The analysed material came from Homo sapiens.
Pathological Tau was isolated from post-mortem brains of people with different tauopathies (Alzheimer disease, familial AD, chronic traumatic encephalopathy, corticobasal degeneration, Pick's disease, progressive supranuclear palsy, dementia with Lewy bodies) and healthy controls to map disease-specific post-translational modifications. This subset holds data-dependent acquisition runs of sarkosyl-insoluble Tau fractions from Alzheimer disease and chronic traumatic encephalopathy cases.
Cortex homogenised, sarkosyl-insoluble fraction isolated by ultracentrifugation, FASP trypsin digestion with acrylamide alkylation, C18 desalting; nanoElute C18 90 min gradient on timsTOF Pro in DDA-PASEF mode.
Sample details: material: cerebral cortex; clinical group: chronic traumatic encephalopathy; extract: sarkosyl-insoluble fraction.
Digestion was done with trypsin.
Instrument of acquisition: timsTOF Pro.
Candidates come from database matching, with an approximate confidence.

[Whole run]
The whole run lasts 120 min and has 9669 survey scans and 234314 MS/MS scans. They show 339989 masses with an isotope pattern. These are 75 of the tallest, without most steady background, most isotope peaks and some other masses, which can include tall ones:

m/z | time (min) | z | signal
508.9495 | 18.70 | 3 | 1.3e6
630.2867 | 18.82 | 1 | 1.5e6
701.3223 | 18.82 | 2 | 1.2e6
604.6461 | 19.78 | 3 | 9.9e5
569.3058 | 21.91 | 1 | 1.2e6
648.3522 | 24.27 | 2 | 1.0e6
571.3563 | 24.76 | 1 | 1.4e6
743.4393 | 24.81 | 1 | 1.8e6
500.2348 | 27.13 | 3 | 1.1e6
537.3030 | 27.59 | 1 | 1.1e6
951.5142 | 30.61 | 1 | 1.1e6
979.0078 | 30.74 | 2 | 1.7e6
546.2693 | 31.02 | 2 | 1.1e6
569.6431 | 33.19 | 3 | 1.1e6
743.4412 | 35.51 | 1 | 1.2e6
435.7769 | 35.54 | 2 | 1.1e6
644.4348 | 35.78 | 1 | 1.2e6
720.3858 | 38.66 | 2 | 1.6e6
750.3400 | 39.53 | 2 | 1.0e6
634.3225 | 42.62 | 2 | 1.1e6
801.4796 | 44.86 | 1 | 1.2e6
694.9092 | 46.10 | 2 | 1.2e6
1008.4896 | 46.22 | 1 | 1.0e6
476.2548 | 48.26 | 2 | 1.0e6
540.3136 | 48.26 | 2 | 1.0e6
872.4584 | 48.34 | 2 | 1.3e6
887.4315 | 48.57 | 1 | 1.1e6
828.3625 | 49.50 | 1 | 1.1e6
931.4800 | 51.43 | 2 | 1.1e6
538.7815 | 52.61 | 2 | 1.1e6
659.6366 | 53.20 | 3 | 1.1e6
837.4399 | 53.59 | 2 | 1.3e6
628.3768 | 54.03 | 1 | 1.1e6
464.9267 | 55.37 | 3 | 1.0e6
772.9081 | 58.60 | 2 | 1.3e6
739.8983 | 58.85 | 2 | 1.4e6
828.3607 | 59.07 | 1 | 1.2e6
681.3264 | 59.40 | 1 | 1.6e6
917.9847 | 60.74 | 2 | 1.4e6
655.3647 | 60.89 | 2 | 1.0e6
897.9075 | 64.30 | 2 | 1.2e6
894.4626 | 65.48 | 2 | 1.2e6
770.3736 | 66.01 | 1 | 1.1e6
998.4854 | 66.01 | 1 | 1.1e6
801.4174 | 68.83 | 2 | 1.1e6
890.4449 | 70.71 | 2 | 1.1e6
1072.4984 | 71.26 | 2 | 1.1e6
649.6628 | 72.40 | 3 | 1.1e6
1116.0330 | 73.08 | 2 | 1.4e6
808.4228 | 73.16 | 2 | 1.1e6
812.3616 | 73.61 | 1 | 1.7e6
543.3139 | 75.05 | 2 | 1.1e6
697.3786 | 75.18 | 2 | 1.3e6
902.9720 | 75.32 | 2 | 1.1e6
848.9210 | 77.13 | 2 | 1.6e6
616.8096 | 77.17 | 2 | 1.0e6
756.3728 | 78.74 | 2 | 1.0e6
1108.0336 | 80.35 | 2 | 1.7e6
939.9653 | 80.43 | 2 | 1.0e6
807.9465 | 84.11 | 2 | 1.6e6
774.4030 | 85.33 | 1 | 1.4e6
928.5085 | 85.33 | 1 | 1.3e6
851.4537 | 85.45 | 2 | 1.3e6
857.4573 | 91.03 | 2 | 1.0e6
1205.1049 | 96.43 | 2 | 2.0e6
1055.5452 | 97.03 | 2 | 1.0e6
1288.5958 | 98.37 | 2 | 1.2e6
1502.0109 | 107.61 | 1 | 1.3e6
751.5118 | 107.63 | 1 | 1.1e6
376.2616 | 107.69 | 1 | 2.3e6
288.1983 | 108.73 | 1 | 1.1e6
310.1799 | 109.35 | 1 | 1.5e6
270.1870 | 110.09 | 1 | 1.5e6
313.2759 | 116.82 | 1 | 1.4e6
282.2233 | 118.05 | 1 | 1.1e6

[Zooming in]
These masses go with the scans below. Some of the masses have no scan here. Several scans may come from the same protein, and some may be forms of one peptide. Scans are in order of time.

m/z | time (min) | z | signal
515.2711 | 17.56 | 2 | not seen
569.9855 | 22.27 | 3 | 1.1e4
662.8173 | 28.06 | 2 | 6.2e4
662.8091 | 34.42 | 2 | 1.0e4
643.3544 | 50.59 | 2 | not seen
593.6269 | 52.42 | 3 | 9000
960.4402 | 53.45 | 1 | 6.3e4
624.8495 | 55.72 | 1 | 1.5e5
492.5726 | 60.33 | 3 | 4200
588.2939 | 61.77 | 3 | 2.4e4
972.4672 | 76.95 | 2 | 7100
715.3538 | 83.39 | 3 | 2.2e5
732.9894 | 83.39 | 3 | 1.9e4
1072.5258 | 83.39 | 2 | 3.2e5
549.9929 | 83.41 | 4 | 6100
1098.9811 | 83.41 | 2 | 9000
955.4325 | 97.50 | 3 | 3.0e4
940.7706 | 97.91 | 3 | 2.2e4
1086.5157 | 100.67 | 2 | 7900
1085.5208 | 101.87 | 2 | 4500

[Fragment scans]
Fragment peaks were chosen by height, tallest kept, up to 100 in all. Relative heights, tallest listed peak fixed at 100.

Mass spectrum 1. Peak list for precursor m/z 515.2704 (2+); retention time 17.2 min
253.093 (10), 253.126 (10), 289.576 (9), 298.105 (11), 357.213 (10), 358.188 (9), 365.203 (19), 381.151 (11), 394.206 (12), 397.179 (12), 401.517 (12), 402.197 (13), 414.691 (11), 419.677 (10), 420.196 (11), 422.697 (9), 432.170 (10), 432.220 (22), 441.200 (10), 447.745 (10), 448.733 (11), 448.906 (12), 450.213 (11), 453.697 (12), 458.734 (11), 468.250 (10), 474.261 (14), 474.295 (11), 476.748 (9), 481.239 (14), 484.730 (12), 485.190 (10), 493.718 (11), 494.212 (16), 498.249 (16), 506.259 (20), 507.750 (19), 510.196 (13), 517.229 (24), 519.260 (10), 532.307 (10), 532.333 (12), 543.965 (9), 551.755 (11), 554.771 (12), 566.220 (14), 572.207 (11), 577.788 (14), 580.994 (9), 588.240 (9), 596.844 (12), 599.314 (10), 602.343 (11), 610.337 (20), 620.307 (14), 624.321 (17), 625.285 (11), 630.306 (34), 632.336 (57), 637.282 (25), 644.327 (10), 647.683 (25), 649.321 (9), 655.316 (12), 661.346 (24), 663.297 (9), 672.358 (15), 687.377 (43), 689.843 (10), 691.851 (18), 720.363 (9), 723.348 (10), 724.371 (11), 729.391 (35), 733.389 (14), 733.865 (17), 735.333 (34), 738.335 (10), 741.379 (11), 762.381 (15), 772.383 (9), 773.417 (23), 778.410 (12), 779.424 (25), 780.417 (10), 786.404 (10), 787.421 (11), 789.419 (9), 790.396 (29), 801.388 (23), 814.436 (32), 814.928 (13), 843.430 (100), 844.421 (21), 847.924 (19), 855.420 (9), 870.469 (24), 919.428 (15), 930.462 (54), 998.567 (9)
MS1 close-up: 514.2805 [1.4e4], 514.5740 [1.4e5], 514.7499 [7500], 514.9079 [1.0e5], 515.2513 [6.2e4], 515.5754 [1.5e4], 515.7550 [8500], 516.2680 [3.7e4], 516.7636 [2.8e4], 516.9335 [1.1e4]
Best hit: VSGGPSLEQR
Certainty: 0.99
Fragment assignments: 843.430 = y8, 632.336 = y5, 930.462 = y9, 729.391 = y6, 432.220 = y3, 506.259 = precursor-H2O++, 365.203 = y6++, 786.404 = y7, 855.420 = b9

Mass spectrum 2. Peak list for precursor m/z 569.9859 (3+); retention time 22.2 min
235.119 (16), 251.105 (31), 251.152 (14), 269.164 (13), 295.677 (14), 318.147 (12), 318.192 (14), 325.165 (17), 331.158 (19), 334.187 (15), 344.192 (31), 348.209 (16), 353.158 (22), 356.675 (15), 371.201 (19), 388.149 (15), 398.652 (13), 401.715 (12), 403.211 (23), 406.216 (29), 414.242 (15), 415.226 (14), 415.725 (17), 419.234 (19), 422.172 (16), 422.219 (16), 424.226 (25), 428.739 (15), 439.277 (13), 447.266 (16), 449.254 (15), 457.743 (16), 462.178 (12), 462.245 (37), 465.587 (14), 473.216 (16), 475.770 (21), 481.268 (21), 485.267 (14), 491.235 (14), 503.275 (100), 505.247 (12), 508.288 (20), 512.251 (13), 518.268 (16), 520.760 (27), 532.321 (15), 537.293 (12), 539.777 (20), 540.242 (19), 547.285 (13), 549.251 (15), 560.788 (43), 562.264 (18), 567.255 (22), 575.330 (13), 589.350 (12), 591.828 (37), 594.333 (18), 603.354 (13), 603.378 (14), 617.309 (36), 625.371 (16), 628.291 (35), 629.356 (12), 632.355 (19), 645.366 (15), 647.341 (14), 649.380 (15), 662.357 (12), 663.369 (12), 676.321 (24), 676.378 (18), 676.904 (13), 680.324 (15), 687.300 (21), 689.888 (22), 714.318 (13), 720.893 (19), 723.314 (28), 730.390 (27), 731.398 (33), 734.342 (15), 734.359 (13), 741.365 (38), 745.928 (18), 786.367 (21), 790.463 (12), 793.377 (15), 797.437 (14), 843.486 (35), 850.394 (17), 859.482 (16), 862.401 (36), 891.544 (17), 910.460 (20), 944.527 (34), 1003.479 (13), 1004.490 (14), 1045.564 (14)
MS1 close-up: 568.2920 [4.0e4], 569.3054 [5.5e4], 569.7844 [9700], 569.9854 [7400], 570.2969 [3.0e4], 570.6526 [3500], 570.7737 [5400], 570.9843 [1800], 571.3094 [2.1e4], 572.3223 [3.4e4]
Best hit: NSKPVHTTILNPHIH
Certainty: 0.99
Fragment assignments: 503.275 = y4, 462.245 = int. LNPH, 591.828 = y10++, 617.309 = y5, 843.486 = y7, 944.527 = y8, 406.216 = y3, 730.390 = y6, 424.226 = b8-H2O++, 689.888 = y12++, 508.288 = b5-H2O, 632.355 = y11-H2O++, 594.333 = b11-H2O++, 334.187 = int. PVH, 797.437 = y14++, 1045.564 = y9, 251.152 = y2-H2O, 269.164 = y2, 663.369 = b6

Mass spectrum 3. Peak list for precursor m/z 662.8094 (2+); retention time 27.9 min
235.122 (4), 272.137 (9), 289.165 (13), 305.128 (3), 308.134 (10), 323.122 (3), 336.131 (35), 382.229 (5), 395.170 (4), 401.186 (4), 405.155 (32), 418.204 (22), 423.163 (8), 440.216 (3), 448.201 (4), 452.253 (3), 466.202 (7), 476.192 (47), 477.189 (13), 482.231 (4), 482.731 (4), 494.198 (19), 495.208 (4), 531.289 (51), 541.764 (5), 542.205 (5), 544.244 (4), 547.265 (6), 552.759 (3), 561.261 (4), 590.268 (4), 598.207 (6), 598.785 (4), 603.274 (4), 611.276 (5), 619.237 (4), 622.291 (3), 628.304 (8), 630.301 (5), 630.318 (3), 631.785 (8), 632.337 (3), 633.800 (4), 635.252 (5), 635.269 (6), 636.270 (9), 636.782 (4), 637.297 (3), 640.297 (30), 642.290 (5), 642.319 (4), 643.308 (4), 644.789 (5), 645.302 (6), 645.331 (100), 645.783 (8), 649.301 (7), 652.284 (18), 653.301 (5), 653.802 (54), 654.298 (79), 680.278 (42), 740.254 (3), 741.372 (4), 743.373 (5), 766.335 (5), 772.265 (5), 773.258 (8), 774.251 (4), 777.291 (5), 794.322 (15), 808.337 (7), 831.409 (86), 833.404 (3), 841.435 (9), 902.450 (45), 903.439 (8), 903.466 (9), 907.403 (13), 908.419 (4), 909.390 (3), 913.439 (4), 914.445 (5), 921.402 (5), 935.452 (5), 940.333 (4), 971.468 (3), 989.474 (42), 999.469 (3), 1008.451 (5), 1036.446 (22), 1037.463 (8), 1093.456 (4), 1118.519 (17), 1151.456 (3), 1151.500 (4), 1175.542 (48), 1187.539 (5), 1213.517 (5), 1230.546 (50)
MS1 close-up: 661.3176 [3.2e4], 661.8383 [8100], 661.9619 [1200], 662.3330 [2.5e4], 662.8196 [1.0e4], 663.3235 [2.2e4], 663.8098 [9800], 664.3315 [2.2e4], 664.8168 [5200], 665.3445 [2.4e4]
Best hit: HGEST(-18.01)WNLENR
Certainty: 0.80
Other candidates: HGES(-18.01)TWNLENR (0.05)
Fragment assignments under the best match: 645.331 = y5, 831.409 = y6, 654.298 = precursor-H2O++ iso1, 653.802 = precursor-H2O++, 531.289 = y4, 476.192 = b5-H2O, 680.278 = b6, 418.204 = y3, 1036.446 = b9, 494.198 = b5, 652.284 = a6, 794.322 = b7, 907.403 = b8, 289.165 = y2, 272.137 = y2-NH3, 628.304 = y5-NH3, 466.202 = a5, 914.445 = y7, 777.291 = b7-NH3, 1008.451 = a9, 1187.539 = y10

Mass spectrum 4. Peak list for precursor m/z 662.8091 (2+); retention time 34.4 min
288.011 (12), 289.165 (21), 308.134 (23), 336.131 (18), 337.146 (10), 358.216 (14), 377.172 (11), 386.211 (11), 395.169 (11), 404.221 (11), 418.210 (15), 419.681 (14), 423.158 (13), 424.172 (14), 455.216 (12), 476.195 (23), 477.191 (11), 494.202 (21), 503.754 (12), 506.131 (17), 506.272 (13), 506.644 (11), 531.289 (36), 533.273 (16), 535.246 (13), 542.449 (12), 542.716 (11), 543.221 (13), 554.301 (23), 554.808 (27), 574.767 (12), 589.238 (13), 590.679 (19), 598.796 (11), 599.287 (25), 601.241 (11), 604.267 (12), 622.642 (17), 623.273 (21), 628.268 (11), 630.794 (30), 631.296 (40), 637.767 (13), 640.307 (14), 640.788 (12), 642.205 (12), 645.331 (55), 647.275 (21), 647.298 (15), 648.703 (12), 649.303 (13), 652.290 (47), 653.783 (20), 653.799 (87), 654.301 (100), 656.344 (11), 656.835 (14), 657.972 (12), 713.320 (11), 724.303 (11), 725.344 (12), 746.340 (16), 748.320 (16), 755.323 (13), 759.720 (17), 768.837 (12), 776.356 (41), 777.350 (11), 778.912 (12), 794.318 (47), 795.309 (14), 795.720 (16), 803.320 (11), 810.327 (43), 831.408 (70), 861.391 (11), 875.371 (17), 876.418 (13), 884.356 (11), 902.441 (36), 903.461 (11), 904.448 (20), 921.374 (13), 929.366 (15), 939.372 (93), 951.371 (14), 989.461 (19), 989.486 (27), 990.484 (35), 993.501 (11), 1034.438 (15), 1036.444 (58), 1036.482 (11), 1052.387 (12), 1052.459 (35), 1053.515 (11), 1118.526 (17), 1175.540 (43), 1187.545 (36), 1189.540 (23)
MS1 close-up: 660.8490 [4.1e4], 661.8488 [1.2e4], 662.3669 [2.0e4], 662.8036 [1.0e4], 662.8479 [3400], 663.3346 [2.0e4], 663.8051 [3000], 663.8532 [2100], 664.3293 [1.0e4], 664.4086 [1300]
Best hit: HGEST(-18.01)WNLENR
Certainty: 0.40
Other candidates: HGES(-18.01)TWNLENR (0.30); HGE(-18.01)STWNLENR (0.20)
Fragment assignments under the best match: 654.301 = precursor-NH3++, 653.799 = precursor-H2O++, 831.408 = y6, 1036.444 = b9, 645.331 = y5, 794.318 = b7, 1187.545 = y10, 531.289 = y4, 476.195 = b5-H2O, 289.165 = y2, 494.202 = b5, 418.210 = y3

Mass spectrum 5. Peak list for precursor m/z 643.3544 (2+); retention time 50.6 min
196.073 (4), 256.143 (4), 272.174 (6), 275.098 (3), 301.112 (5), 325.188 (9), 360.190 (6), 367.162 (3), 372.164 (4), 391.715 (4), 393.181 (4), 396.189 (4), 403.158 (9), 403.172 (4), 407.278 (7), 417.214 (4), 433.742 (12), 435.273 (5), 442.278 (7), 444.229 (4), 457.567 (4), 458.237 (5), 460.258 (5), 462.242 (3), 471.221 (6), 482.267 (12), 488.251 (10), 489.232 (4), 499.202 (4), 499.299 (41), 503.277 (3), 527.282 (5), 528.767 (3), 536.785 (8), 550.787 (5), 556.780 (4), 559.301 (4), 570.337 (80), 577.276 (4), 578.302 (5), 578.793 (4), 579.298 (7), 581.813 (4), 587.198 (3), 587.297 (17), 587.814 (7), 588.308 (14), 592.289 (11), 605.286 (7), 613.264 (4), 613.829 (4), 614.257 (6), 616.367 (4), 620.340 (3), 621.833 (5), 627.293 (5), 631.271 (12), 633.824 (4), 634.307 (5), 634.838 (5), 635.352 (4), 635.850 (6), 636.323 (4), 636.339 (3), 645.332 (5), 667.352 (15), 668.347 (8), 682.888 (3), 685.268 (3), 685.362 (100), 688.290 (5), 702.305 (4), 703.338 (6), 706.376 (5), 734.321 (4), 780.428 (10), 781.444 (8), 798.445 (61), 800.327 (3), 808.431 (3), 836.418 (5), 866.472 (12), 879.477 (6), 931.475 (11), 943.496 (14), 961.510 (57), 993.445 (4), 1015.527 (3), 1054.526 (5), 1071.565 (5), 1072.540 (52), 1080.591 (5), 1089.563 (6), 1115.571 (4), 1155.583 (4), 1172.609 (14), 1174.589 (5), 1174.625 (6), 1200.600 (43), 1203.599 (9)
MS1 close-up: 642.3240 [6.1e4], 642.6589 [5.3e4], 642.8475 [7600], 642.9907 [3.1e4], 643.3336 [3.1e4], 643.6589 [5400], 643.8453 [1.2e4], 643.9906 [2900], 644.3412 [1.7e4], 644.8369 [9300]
Best hit: IT(-18.01)QYLDAGGIPR
Certainty: 0.90
Fragment assignments: 685.362 = y7, 570.337 = y6, 798.445 = y8, 961.510 = y9, 1072.540 = y10-NH3, 499.299 = y5, 667.352 = y7-H2O, 1172.609 = y11, 943.496 = y9-H2O, 482.267 = y5-NH3, 488.251 = b4, 780.428 = y8-H2O, 325.188 = b3, 442.278 = y4, 1089.563 = y10, 471.221 = b4-NH3, 272.174 = y2, 301.112 = int. DAGG, 460.258 = a4, 634.838 = precursor-NH3++, 1071.565 = y10-H2O, 1155.583 = y11-NH3

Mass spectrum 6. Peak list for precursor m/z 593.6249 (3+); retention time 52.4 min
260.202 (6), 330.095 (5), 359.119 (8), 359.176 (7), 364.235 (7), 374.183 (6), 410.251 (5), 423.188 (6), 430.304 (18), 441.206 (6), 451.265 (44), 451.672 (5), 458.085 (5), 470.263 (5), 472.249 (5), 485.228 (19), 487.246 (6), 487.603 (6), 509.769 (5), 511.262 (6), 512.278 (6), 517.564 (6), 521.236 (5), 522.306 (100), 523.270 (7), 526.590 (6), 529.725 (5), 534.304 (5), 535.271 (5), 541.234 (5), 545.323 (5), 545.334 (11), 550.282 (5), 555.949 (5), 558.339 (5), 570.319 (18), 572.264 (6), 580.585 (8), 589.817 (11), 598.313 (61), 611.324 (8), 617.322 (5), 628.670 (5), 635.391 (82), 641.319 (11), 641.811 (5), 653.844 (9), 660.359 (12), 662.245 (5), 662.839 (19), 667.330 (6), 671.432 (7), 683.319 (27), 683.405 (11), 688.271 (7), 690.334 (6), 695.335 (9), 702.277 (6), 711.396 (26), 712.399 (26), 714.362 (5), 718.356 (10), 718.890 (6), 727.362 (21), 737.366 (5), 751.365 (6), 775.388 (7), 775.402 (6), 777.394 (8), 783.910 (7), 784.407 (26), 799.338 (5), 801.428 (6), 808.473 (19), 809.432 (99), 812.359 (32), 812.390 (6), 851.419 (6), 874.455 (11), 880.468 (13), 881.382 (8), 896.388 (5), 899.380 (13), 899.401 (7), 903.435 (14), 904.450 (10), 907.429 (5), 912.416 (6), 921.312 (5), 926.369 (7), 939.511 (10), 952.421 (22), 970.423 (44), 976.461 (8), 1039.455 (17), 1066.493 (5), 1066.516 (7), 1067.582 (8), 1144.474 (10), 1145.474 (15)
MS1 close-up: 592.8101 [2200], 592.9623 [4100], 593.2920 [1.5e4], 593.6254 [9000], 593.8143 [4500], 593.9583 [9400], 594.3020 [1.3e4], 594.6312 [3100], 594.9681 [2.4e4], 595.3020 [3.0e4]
Best hit: IHLM(+15.99)GDESAC(+71.04)IAYIR
Certainty: 0.99
Fragment assignments: 522.306 = y4, 809.432 = y6, 635.391 = y5, 451.265 = y3, 970.423 = b9, 812.359 = b7, 683.319 = b6, 952.421 = b9-H2O, 880.468 = y7, 1144.474 = b10, 881.382 = b8-H2O, 359.176 = int. AC(+71.04)I, 364.235 = b3, 899.401 = b8, 511.262 = b4, 550.282 = b5-H2O

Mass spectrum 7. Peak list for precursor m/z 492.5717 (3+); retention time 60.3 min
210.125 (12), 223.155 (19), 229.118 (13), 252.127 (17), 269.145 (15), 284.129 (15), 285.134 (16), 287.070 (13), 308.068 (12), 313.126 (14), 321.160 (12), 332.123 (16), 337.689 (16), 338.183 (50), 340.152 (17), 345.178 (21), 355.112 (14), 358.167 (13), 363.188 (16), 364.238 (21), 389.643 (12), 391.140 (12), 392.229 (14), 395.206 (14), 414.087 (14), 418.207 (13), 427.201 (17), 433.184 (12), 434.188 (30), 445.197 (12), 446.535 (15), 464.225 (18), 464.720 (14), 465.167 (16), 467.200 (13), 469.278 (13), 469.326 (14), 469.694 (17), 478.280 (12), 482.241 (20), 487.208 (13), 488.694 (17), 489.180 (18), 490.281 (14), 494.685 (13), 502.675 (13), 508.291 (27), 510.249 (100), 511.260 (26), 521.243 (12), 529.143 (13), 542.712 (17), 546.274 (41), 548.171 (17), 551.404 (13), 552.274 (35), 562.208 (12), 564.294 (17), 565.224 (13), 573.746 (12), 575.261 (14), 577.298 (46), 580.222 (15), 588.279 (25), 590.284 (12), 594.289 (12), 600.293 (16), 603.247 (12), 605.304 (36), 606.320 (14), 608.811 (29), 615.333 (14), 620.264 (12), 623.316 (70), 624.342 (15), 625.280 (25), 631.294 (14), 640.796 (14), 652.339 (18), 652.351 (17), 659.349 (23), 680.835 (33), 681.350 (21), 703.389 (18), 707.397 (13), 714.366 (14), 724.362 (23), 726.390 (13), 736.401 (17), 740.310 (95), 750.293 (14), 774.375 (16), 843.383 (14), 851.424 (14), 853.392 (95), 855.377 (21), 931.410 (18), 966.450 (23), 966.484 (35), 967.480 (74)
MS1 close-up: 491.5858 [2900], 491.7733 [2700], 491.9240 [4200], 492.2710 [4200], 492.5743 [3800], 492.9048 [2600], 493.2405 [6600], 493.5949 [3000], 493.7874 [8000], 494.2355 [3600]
Best hit: N(+0.98)GSLHIIDDFESK
Certainty: 0.98
Fragment assignments: 510.249 = y4, 853.392 = y7, 740.310 = y6, 623.316 = b6, 338.183 = int. SLH, 605.304 = b6-H2O, 552.274 = y9++, 966.484 = y8, 680.835 = y12++, 608.811 = y10++, 625.280 = y5, 966.450 = b9, 345.178 = y3-H2O, 364.238 = int. LHI, 652.339 = y11++, 736.401 = b7, 427.201 = y7++, 600.293 = y10-NH3++, 363.188 = y3, 395.206 = int. GSLH, 851.424 = b8

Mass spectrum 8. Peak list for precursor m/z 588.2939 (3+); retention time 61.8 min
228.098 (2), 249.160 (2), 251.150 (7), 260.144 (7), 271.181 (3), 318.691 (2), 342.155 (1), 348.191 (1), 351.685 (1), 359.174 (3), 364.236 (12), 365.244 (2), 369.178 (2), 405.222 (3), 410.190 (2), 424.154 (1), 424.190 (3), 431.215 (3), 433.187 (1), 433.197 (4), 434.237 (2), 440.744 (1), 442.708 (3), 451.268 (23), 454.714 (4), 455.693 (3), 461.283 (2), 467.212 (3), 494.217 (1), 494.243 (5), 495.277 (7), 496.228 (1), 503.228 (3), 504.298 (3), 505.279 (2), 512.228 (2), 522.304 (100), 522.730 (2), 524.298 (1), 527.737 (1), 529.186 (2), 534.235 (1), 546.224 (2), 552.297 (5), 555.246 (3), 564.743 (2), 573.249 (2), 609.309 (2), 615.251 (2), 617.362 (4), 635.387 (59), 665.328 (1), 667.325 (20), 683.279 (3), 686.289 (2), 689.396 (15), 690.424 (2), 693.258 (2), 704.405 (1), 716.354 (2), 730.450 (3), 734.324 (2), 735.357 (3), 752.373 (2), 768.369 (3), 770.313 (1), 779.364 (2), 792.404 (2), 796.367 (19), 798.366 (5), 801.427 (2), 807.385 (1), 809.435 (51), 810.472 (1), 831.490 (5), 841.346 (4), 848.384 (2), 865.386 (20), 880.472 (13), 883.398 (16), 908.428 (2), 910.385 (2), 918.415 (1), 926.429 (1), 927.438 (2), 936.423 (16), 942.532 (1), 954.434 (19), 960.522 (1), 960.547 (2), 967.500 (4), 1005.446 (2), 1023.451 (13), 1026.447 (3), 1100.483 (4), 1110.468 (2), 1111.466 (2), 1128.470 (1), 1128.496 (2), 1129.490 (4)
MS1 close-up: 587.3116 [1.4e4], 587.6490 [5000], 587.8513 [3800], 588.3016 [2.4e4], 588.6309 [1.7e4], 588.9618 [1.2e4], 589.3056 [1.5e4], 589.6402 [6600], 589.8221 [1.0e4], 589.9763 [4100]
Against scan 6, the neutral mass is about 15.99 Da lighter. The peaks in common include scan 6's b3, y3, y4, y5, y6 and y7. Shifted by that mass: scan 6's b4 to 495.277, b6 to 667.325, b7 to 796.367, b8 to 883.398, b9 to 954.434.
Best hit: IHLMGDESAC(+71.04)IAYIR
Certainty: 0.99
Fragment assignments: 522.304 = y4, 635.387 = y5, 809.435 = y6, 451.268 = y3, 667.325 = b6, 865.386 = b8-H2O, 954.434 = b9, 796.367 = b7, 883.398 = b8, 936.423 = b9-H2O, 880.472 = y7, 364.236 = b3, 251.150 = b2, 495.277 = b4, 552.297 = b5, 967.500 = y8, 433.197 = b8-H2O++, 1100.483 = a10, 405.222 = y6++, 768.369 = a7, 359.174 = int. AC(+71.04)I, 271.181 = y2-NH3, 792.404 = y6-NH3, 505.279 = y4-NH3, 564.743 = b10++, 434.237 = y3-NH3, 1110.468 = b10-H2O, 524.298 = a5, 1128.470 = b10, 440.744 = y7++, 348.191 = int. IAY

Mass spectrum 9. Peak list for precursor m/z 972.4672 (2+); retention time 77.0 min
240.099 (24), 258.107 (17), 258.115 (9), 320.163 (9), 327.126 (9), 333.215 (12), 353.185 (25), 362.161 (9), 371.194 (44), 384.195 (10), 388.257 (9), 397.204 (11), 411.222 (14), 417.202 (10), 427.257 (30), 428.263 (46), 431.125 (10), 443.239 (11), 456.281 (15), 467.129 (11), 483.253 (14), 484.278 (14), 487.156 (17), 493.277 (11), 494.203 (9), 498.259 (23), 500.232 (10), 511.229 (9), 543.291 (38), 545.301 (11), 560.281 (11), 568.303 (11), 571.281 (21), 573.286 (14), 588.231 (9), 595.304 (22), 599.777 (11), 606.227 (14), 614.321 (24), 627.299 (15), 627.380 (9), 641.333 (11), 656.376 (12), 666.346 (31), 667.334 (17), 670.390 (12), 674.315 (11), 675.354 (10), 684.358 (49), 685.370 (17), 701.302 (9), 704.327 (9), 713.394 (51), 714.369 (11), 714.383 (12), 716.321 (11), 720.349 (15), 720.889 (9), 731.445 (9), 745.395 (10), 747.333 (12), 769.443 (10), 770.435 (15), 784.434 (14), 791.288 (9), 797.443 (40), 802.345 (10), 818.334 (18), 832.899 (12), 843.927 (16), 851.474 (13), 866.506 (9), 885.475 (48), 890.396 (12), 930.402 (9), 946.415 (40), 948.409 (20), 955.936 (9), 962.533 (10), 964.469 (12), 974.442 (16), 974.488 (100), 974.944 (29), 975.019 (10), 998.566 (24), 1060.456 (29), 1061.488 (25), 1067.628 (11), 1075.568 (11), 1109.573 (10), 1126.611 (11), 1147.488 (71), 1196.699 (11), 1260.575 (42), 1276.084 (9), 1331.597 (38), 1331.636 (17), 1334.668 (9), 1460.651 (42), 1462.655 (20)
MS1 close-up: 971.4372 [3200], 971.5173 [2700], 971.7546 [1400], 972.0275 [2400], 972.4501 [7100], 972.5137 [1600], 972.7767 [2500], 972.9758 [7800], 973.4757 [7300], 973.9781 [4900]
Best hit: EQLIEAISNGDFESYTK
Certainty: 0.99
Fragment assignments: 1147.488 = y10, 684.358 = b6, 371.194 = b3, 1260.575 = y11, 1460.651 = y13, 797.443 = b7, 946.415 = y8, 1331.597 = y12, 666.346 = b6-H2O, 427.257 = int. LIEA, 1060.456 = y9, 353.185 = b3-H2O, 240.099 = b2-H2O, 498.259 = y4, 595.304 = b5-H2O, 667.334 = b6-NH3, 258.107 = b2, 843.927 = y15++, 456.281 = a4, 627.299 = y5, 411.222 = y3, 484.278 = b4, 769.443 = a7

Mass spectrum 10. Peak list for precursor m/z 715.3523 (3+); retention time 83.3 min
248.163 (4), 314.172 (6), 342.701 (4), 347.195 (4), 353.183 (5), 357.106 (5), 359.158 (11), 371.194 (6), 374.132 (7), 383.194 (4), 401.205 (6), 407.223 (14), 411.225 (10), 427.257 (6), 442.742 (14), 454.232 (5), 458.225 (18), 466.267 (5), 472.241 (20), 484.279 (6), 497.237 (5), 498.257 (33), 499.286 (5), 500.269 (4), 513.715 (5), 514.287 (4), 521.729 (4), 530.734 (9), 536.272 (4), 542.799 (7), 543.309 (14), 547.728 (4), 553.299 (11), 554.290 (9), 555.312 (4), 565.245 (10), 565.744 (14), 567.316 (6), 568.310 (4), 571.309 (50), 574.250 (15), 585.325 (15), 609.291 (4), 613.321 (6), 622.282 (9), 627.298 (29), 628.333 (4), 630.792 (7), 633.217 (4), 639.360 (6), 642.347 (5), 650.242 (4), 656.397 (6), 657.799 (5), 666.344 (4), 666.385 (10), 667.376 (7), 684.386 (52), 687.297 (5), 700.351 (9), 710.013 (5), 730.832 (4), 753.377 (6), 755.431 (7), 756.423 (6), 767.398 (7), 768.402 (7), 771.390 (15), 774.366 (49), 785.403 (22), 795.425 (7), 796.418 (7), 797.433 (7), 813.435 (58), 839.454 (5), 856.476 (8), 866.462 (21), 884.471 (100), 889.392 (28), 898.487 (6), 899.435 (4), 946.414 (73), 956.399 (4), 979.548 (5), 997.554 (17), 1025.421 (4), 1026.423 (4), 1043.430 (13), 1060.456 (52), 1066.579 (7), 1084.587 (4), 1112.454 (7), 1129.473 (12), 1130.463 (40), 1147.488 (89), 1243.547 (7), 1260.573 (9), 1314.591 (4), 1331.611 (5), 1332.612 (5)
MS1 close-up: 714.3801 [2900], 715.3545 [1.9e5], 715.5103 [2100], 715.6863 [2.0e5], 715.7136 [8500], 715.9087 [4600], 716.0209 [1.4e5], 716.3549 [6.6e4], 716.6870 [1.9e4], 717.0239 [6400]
Relative to scan 9, the neutral mass is about 200.12 Da heavier. Shared peaks include that scan's y3, y4, y5, y8, y9, y10, y11 and y12. Shifted by that mass: scan 9's b2 to 458.225 (b4 here), b3 to 571.309 (b5 here), b4 to 684.386 (b6 here), b6 to 884.471 (b8 here), b7 to 997.554 (b9 here).
Best hit: VTEQLIEAISNGDFESYTK
Certainty: 0.99
Fragment assignments: 884.471 = b8, 1147.488 = y10, 946.414 = y8, 813.435 = b7, 684.386 = b6, 1060.456 = y9, 571.309 = b5, 774.366 = y6, 1130.463 = y10-NH3, 498.257 = y4, 627.298 = y5, 889.392 = y7, 866.462 = b8-H2O, 472.241 = int. TEQL, 458.225 = b4, 997.554 = b9, 574.250 = y10++, 543.309 = a5, 1043.430 = y9-NH3, 1129.473 = y10-H2O, 359.158 = int. TEQ, 553.299 = b5-H2O, 411.225 = y3, 565.245 = y10-H2O++, 666.385 = b6-H2O, 1260.573 = y11, 622.282 = y11-NH3++, 530.734 = y9++, 856.476 = a8, 630.792 = y11++, 374.132 = int. SNGD, 795.425 = b7-H2O, 1243.547 = y11-NH3, 796.418 = b7-NH3, 1066.579 = b10-H2O, 401.205 = int. EAIS, 314.172 = int. IEA, 656.397 = a6, 484.279 = int. EQLI, 371.194 = int. EQL, 427.257 = int. LIEA, 1332.612 = y12 iso1, 353.183 = int. EQL-H2O, 979.548 = b9-H2O, 1331.611 = y12, 657.799 = y12-NH3++, 248.163 = y2, 521.729 = y9-H2O++, 899.435 = y16-NH3++, 609.291 = y5-H2O, 1084.587 = b10, 730.832 = y13++, 1314.591 = y12-NH3

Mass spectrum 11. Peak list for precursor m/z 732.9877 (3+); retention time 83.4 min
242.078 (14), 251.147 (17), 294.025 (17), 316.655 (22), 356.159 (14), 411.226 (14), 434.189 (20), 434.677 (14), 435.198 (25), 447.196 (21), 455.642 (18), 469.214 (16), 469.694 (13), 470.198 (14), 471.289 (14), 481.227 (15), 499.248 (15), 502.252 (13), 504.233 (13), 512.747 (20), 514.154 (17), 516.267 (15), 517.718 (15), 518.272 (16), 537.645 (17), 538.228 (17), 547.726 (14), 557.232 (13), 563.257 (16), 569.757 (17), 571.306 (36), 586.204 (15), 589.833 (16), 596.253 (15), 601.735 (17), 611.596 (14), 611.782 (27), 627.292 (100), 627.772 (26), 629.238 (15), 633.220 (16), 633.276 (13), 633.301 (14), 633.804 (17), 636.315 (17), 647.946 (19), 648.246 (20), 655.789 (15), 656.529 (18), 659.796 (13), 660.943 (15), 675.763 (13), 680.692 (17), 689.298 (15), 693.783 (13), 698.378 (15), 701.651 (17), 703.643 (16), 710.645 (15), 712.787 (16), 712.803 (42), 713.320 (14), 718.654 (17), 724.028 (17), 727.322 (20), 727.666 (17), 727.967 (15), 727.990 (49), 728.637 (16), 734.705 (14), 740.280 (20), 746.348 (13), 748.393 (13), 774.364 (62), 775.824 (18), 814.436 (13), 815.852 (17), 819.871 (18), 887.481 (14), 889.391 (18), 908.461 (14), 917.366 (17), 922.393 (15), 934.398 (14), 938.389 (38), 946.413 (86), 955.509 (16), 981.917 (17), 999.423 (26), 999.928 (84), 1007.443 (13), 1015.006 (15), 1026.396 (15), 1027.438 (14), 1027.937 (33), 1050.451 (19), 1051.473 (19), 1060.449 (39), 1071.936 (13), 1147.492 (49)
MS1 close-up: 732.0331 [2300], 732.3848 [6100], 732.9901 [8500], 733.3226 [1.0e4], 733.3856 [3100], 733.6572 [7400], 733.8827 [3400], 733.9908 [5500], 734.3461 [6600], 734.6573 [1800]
Compared with scan 10, this peptide measures about 52.91 Da heavier. Recurring here: scan 10's b5, y3, y5, y6, y7, y8, y9 and y10. Shifted by that mass: scan 10's b9 to 1050.451.
Best hit: VTEQLIEAISNGDFESYTK with an iron(III) ion in place of three protons (+52.911 Da) (unlocalised)
Certainty: 0.90
Fragment assignments: 627.292 = y5, 946.413 = y8, 774.364 = y6, 1147.492 = y10, 1060.449 = y9, 571.306 = b5, 727.322 = precursor-NH3+++, 1050.451 = b9, 889.391 = y7, 481.227 = y4-NH3, 411.226 = y3, 934.398 = y16++

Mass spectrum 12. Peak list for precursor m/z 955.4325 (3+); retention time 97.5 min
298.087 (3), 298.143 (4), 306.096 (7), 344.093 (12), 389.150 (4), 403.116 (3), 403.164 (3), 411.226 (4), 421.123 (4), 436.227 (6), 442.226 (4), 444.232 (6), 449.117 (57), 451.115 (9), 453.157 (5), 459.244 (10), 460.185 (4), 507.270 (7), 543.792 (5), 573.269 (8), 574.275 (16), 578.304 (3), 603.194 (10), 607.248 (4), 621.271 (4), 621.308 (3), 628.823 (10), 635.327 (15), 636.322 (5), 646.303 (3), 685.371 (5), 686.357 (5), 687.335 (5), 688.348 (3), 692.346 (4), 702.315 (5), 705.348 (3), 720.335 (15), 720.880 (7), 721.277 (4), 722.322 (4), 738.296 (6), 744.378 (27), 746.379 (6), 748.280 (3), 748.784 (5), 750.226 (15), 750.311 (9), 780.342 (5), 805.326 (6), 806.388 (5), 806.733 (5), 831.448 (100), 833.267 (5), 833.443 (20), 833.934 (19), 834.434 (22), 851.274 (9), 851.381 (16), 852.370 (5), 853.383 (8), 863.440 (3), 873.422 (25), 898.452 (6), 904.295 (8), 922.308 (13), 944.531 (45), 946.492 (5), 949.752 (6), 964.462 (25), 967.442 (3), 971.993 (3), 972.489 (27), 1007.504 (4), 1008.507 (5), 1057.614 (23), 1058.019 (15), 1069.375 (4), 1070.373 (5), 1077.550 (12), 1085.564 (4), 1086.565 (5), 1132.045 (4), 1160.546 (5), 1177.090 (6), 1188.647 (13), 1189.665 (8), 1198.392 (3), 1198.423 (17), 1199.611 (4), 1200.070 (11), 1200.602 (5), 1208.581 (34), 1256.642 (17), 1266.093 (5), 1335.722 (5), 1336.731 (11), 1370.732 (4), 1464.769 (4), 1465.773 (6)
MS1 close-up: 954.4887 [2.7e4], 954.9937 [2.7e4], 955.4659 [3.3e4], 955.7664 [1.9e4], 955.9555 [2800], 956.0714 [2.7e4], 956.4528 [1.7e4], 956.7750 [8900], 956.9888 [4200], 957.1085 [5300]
Best hit: (+27.99)-MC(+71.04)DPGM(+15.99)TAFEPEALGNLVEGLDFHR
Certainty: 0.60
Other candidates: (+27.99)-MC(+71.04)DP(+15.99)GMTAFEPEALGNLVEGLDFHR (0.30)
Fragment assignments under the best match: 449.117 = b3, 1208.581 = y22++, 972.489 = y8, 744.378 = y6, 873.422 = y7, 834.434 = y15++ iso1, 833.934 = y15++, 1256.642 = y11, 1198.423 = b10, 574.275 = y4, 1058.019 = y19++, 750.226 = b6, 922.308 = b8, 1200.070 = y22-NH3++, 628.823 = y11++, 459.244 = y3, 603.194 = b5, 851.274 = b7, 904.295 = b8-H2O, 306.096 = a2, 720.880 = y13++, 898.452 = y16++, 949.752 = precursor-NH3+++, 833.267 = b7-H2O, 1086.565 = y9 iso1, 685.371 = y12++, 1070.373 = b9 iso1, 1266.093 = y23++, 621.271 = int. PGM(+15.99)TAF, 1085.564 = y9, 442.226 = y3-NH3, 1199.611 = y10, 1007.504 = y18++, 421.123 = a3, 1069.375 = b9, 411.226 = int. PEAL, 403.164 = int. PGM(+15.99)T, 971.993 = y17++

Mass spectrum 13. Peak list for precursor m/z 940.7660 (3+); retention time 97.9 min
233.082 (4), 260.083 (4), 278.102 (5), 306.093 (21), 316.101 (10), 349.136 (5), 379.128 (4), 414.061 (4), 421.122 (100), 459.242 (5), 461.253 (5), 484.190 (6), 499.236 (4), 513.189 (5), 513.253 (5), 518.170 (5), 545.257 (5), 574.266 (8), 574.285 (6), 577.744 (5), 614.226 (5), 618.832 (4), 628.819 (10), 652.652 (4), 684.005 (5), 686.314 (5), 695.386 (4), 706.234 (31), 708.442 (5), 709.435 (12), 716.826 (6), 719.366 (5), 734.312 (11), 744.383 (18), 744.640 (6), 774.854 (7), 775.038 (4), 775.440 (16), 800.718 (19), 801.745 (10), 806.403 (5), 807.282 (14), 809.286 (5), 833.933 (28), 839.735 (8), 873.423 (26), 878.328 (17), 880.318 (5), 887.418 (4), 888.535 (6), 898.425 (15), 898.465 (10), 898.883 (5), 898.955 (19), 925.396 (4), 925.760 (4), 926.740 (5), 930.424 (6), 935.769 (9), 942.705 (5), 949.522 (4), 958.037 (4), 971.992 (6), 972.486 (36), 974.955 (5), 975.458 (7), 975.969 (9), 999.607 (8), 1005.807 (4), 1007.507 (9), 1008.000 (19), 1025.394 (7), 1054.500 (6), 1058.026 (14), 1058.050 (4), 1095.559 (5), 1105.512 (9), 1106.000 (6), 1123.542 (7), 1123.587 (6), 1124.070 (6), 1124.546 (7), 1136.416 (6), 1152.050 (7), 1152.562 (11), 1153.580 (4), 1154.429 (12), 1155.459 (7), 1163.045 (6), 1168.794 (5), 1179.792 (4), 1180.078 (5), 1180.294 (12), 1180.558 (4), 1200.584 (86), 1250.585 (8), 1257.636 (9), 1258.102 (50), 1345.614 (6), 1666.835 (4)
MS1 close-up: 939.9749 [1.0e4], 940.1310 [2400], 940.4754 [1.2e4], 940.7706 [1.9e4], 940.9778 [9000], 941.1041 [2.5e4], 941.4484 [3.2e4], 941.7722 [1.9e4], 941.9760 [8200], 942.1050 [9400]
Best hit: MC(+71.04)DPGMTAFEPEALGNLVEGLDFHR
Certainty: 0.99
Fragment assignments: 421.122 = b3, 1200.584 = y22++, 1258.102 = y23++, 972.486 = y8, 706.234 = b6, 833.933 = y15++, 873.423 = y7, 306.093 = b2, 1008.000 = y18++ iso1, 744.383 = y6, 878.328 = b8, 1058.026 = y19++, 807.282 = b7, 1154.429 = b10, 1152.562 = y21++ iso1, 898.465 = y16++, 628.819 = y11++, 1007.507 = y18++, 574.266 = y4, 1152.050 = y21++, 1123.542 = y20++, 1025.394 = b9, 1136.416 = b10-H2O, 971.992 = y17++, 459.242 = y3, 278.102 = a2, 518.170 = b4, 1666.835 = y15

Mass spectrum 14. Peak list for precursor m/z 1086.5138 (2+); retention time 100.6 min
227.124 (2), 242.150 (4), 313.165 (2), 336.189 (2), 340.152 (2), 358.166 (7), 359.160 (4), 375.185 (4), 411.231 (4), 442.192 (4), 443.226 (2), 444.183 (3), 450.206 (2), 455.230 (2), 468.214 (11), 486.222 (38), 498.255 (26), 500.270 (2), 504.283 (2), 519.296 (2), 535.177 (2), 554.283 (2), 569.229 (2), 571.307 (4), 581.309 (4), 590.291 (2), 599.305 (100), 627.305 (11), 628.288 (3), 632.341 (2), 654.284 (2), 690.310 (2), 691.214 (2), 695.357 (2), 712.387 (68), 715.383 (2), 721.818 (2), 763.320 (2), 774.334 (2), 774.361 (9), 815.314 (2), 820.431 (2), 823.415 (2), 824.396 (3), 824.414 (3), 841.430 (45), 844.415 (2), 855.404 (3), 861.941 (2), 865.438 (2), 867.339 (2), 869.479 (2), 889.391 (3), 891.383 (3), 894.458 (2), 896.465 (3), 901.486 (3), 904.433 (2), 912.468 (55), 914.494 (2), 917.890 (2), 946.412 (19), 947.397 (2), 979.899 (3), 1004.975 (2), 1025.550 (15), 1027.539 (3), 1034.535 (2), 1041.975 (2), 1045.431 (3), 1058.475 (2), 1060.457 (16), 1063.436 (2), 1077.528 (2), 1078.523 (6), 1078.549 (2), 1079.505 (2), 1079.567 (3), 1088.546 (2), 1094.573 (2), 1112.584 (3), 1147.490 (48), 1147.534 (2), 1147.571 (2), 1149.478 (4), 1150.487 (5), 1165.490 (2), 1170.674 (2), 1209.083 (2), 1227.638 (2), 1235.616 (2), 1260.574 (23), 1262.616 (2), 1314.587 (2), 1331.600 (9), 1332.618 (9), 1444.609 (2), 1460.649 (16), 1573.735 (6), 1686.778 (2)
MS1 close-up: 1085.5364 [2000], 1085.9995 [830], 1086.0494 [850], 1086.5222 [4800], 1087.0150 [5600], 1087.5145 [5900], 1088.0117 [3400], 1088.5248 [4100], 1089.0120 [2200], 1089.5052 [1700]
Against scan 10, this peptide measures about 27.98 Da heavier. Shared peaks include scan 10's y5, y6, y7, y8, y9, y10, y11 and y12. Shifted by that mass: that scan's b7 to 841.430, b8 to 912.468, b9 to 1025.550, b10 to 1112.584.
Best hit: (+27.99)-VTEQLIEAISNGDFESYTK
Certainty: 0.90
Fragment assignments: 599.305 = b5, 712.387 = b6, 912.468 = b8, 1147.490 = y10, 841.430 = b7, 486.222 = b4, 498.255 = y4, 1260.574 = y11, 946.412 = y8, 1060.457 = y9, 1460.649 = y13, 1025.550 = b9, 627.305 = y5, 468.214 = b4-H2O, 1331.600 = y12, 774.361 = y6, 358.166 = b3, 1573.735 = y14, 571.307 = a5, 242.150 = int. QL, 1112.584 = b10, 889.391 = y7, 824.396 = b7-NH3, 1094.573 = b10-H2O, 823.415 = b7-H2O, 721.818 = y13-H2O++, 1077.528 = precursor-H2O++, 894.458 = b8-H2O, 695.357 = b6-NH3, 1314.587 = y12-NH3, 340.152 = b3-H2O

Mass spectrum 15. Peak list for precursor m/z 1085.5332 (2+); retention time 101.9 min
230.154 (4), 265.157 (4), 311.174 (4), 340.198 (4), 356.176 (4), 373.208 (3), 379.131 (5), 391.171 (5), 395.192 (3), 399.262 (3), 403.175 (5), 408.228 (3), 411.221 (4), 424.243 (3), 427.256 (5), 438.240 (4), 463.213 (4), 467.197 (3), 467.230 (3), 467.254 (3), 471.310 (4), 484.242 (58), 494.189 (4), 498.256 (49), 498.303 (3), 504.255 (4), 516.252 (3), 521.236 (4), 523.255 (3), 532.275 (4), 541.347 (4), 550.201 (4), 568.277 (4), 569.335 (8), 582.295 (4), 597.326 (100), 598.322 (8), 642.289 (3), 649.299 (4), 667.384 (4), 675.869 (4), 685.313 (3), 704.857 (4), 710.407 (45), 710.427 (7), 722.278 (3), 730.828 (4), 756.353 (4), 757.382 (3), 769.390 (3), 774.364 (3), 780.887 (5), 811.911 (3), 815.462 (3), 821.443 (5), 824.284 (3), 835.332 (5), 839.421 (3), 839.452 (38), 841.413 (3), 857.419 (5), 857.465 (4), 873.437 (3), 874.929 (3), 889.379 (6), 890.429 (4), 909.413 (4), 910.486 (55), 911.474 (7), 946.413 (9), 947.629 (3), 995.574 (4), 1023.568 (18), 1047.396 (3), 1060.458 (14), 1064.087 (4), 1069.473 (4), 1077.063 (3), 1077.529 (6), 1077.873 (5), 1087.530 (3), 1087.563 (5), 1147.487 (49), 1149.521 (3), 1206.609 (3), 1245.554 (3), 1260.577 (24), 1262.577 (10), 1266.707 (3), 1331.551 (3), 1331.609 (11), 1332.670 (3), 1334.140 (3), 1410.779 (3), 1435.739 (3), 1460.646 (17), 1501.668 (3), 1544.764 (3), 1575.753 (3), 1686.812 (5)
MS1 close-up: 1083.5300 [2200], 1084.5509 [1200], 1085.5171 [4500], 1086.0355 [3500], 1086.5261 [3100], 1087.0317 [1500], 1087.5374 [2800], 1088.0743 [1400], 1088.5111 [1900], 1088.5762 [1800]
Against scan 10, this peptide measures about 26.02 Da heavier. Shared peaks include scan 10's y6, y7, y8, y9, y10, y11, y12 and y13++. Moved by the same mass: that scan's b4 to 484.242, b5 to 597.326, b6 to 710.407, b7 to 839.452, b8 to 910.486.
Best hit: (+26.02)-VTEQLIEAISNGDFESYTK
Certainty: 0.90
Fragment assignments: 597.326 = b5, 484.242 = b4, 910.486 = b8, 498.256 = y4, 1147.487 = y10, 710.407 = b6, 839.452 = b7, 1260.577 = y11, 1023.568 = b9, 1460.646 = y13, 1060.458 = y9, 1331.609 = y12, 946.413 = y8, 889.379 = y7, 427.256 = int. LIEA, 821.443 = b7-H2O, 1686.812 = y15, 411.221 = y3, 756.353 = y6-H2O, 995.574 = a9, 356.176 = b3, 730.828 = y13++, 230.154 = y2-H2O, 774.364 = y6

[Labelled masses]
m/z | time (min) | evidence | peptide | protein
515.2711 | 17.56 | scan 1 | VSGGPSLEQR | EIF3L
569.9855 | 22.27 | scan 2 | NSKPVHTTILNPHIH | CAMK2A
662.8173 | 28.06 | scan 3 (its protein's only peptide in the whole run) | HGEST(-18.01)WNLENR (site uncertain) | PGAM4 (rests on one peptide)
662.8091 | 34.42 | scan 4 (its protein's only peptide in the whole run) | HGEST(-18.01)WNLENR (site uncertain) | PGAM4 (rests on one peptide)
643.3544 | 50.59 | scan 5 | IT(-18.01)QYLDAGGIPR | CAMK2A
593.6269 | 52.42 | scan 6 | IHLM(+15.99)GDESAC(+71.04)IAYIR | CAMK2A
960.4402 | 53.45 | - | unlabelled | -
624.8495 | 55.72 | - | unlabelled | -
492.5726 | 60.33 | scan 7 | N(+0.98)GSLHIIDDFESK | WIPF3
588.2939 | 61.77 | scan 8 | IHLMGDESAC(+71.04)IAYIR | CAMK2A
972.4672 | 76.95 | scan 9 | EQLIEAISNGDFESYTK | CAMK2A
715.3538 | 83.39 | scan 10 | VTEQLIEAISNGDFESYTK | CAMK2A
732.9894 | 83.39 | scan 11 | VTEQLIEAISNGDFESYTK and an iron(III) ion in place of three protons (+52.911 Da), position not fixed by the fragments | CAMK2A
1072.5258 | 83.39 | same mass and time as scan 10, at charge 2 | VTEQLIEAISNGDFESYTK | CAMK2A
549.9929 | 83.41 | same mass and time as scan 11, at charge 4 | VTEQLIEAISNGDFESYTK + an iron(III) ion in place of three protons (+52.911 Da) (site open) | CAMK2A
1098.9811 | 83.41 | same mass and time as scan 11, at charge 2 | VTEQLIEAISNGDFESYTK and an iron(III) ion in place of three protons (+52.911 Da), position not fixed by the fragments | CAMK2A
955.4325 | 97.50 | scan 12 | (+27.99)-MC(+71.04)DPGM(+15.99)TAFEPEALGNLVEGLDFHR (site uncertain) | CAMK2A
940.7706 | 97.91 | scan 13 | MC(+71.04)DPGMTAFEPEALGNLVEGLDFHR | CAMK2A
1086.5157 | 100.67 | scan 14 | (+27.99)-VTEQLIEAISNGDFESYTK | CAMK2A
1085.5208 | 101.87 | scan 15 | (+26.02)-VTEQLIEAISNGDFESYTK | CAMK2A

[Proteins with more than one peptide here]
- Scans 2, 5, 6, 8, 9, 10, 11, 12, 13, 14 and 15: 6 peptides of Calcium/calmodulin-dependent protein kinase type II subunit alpha (CAMK2A, Q9UQM7). These scans cover residues 353-396 and 406-445 of its 478 residues.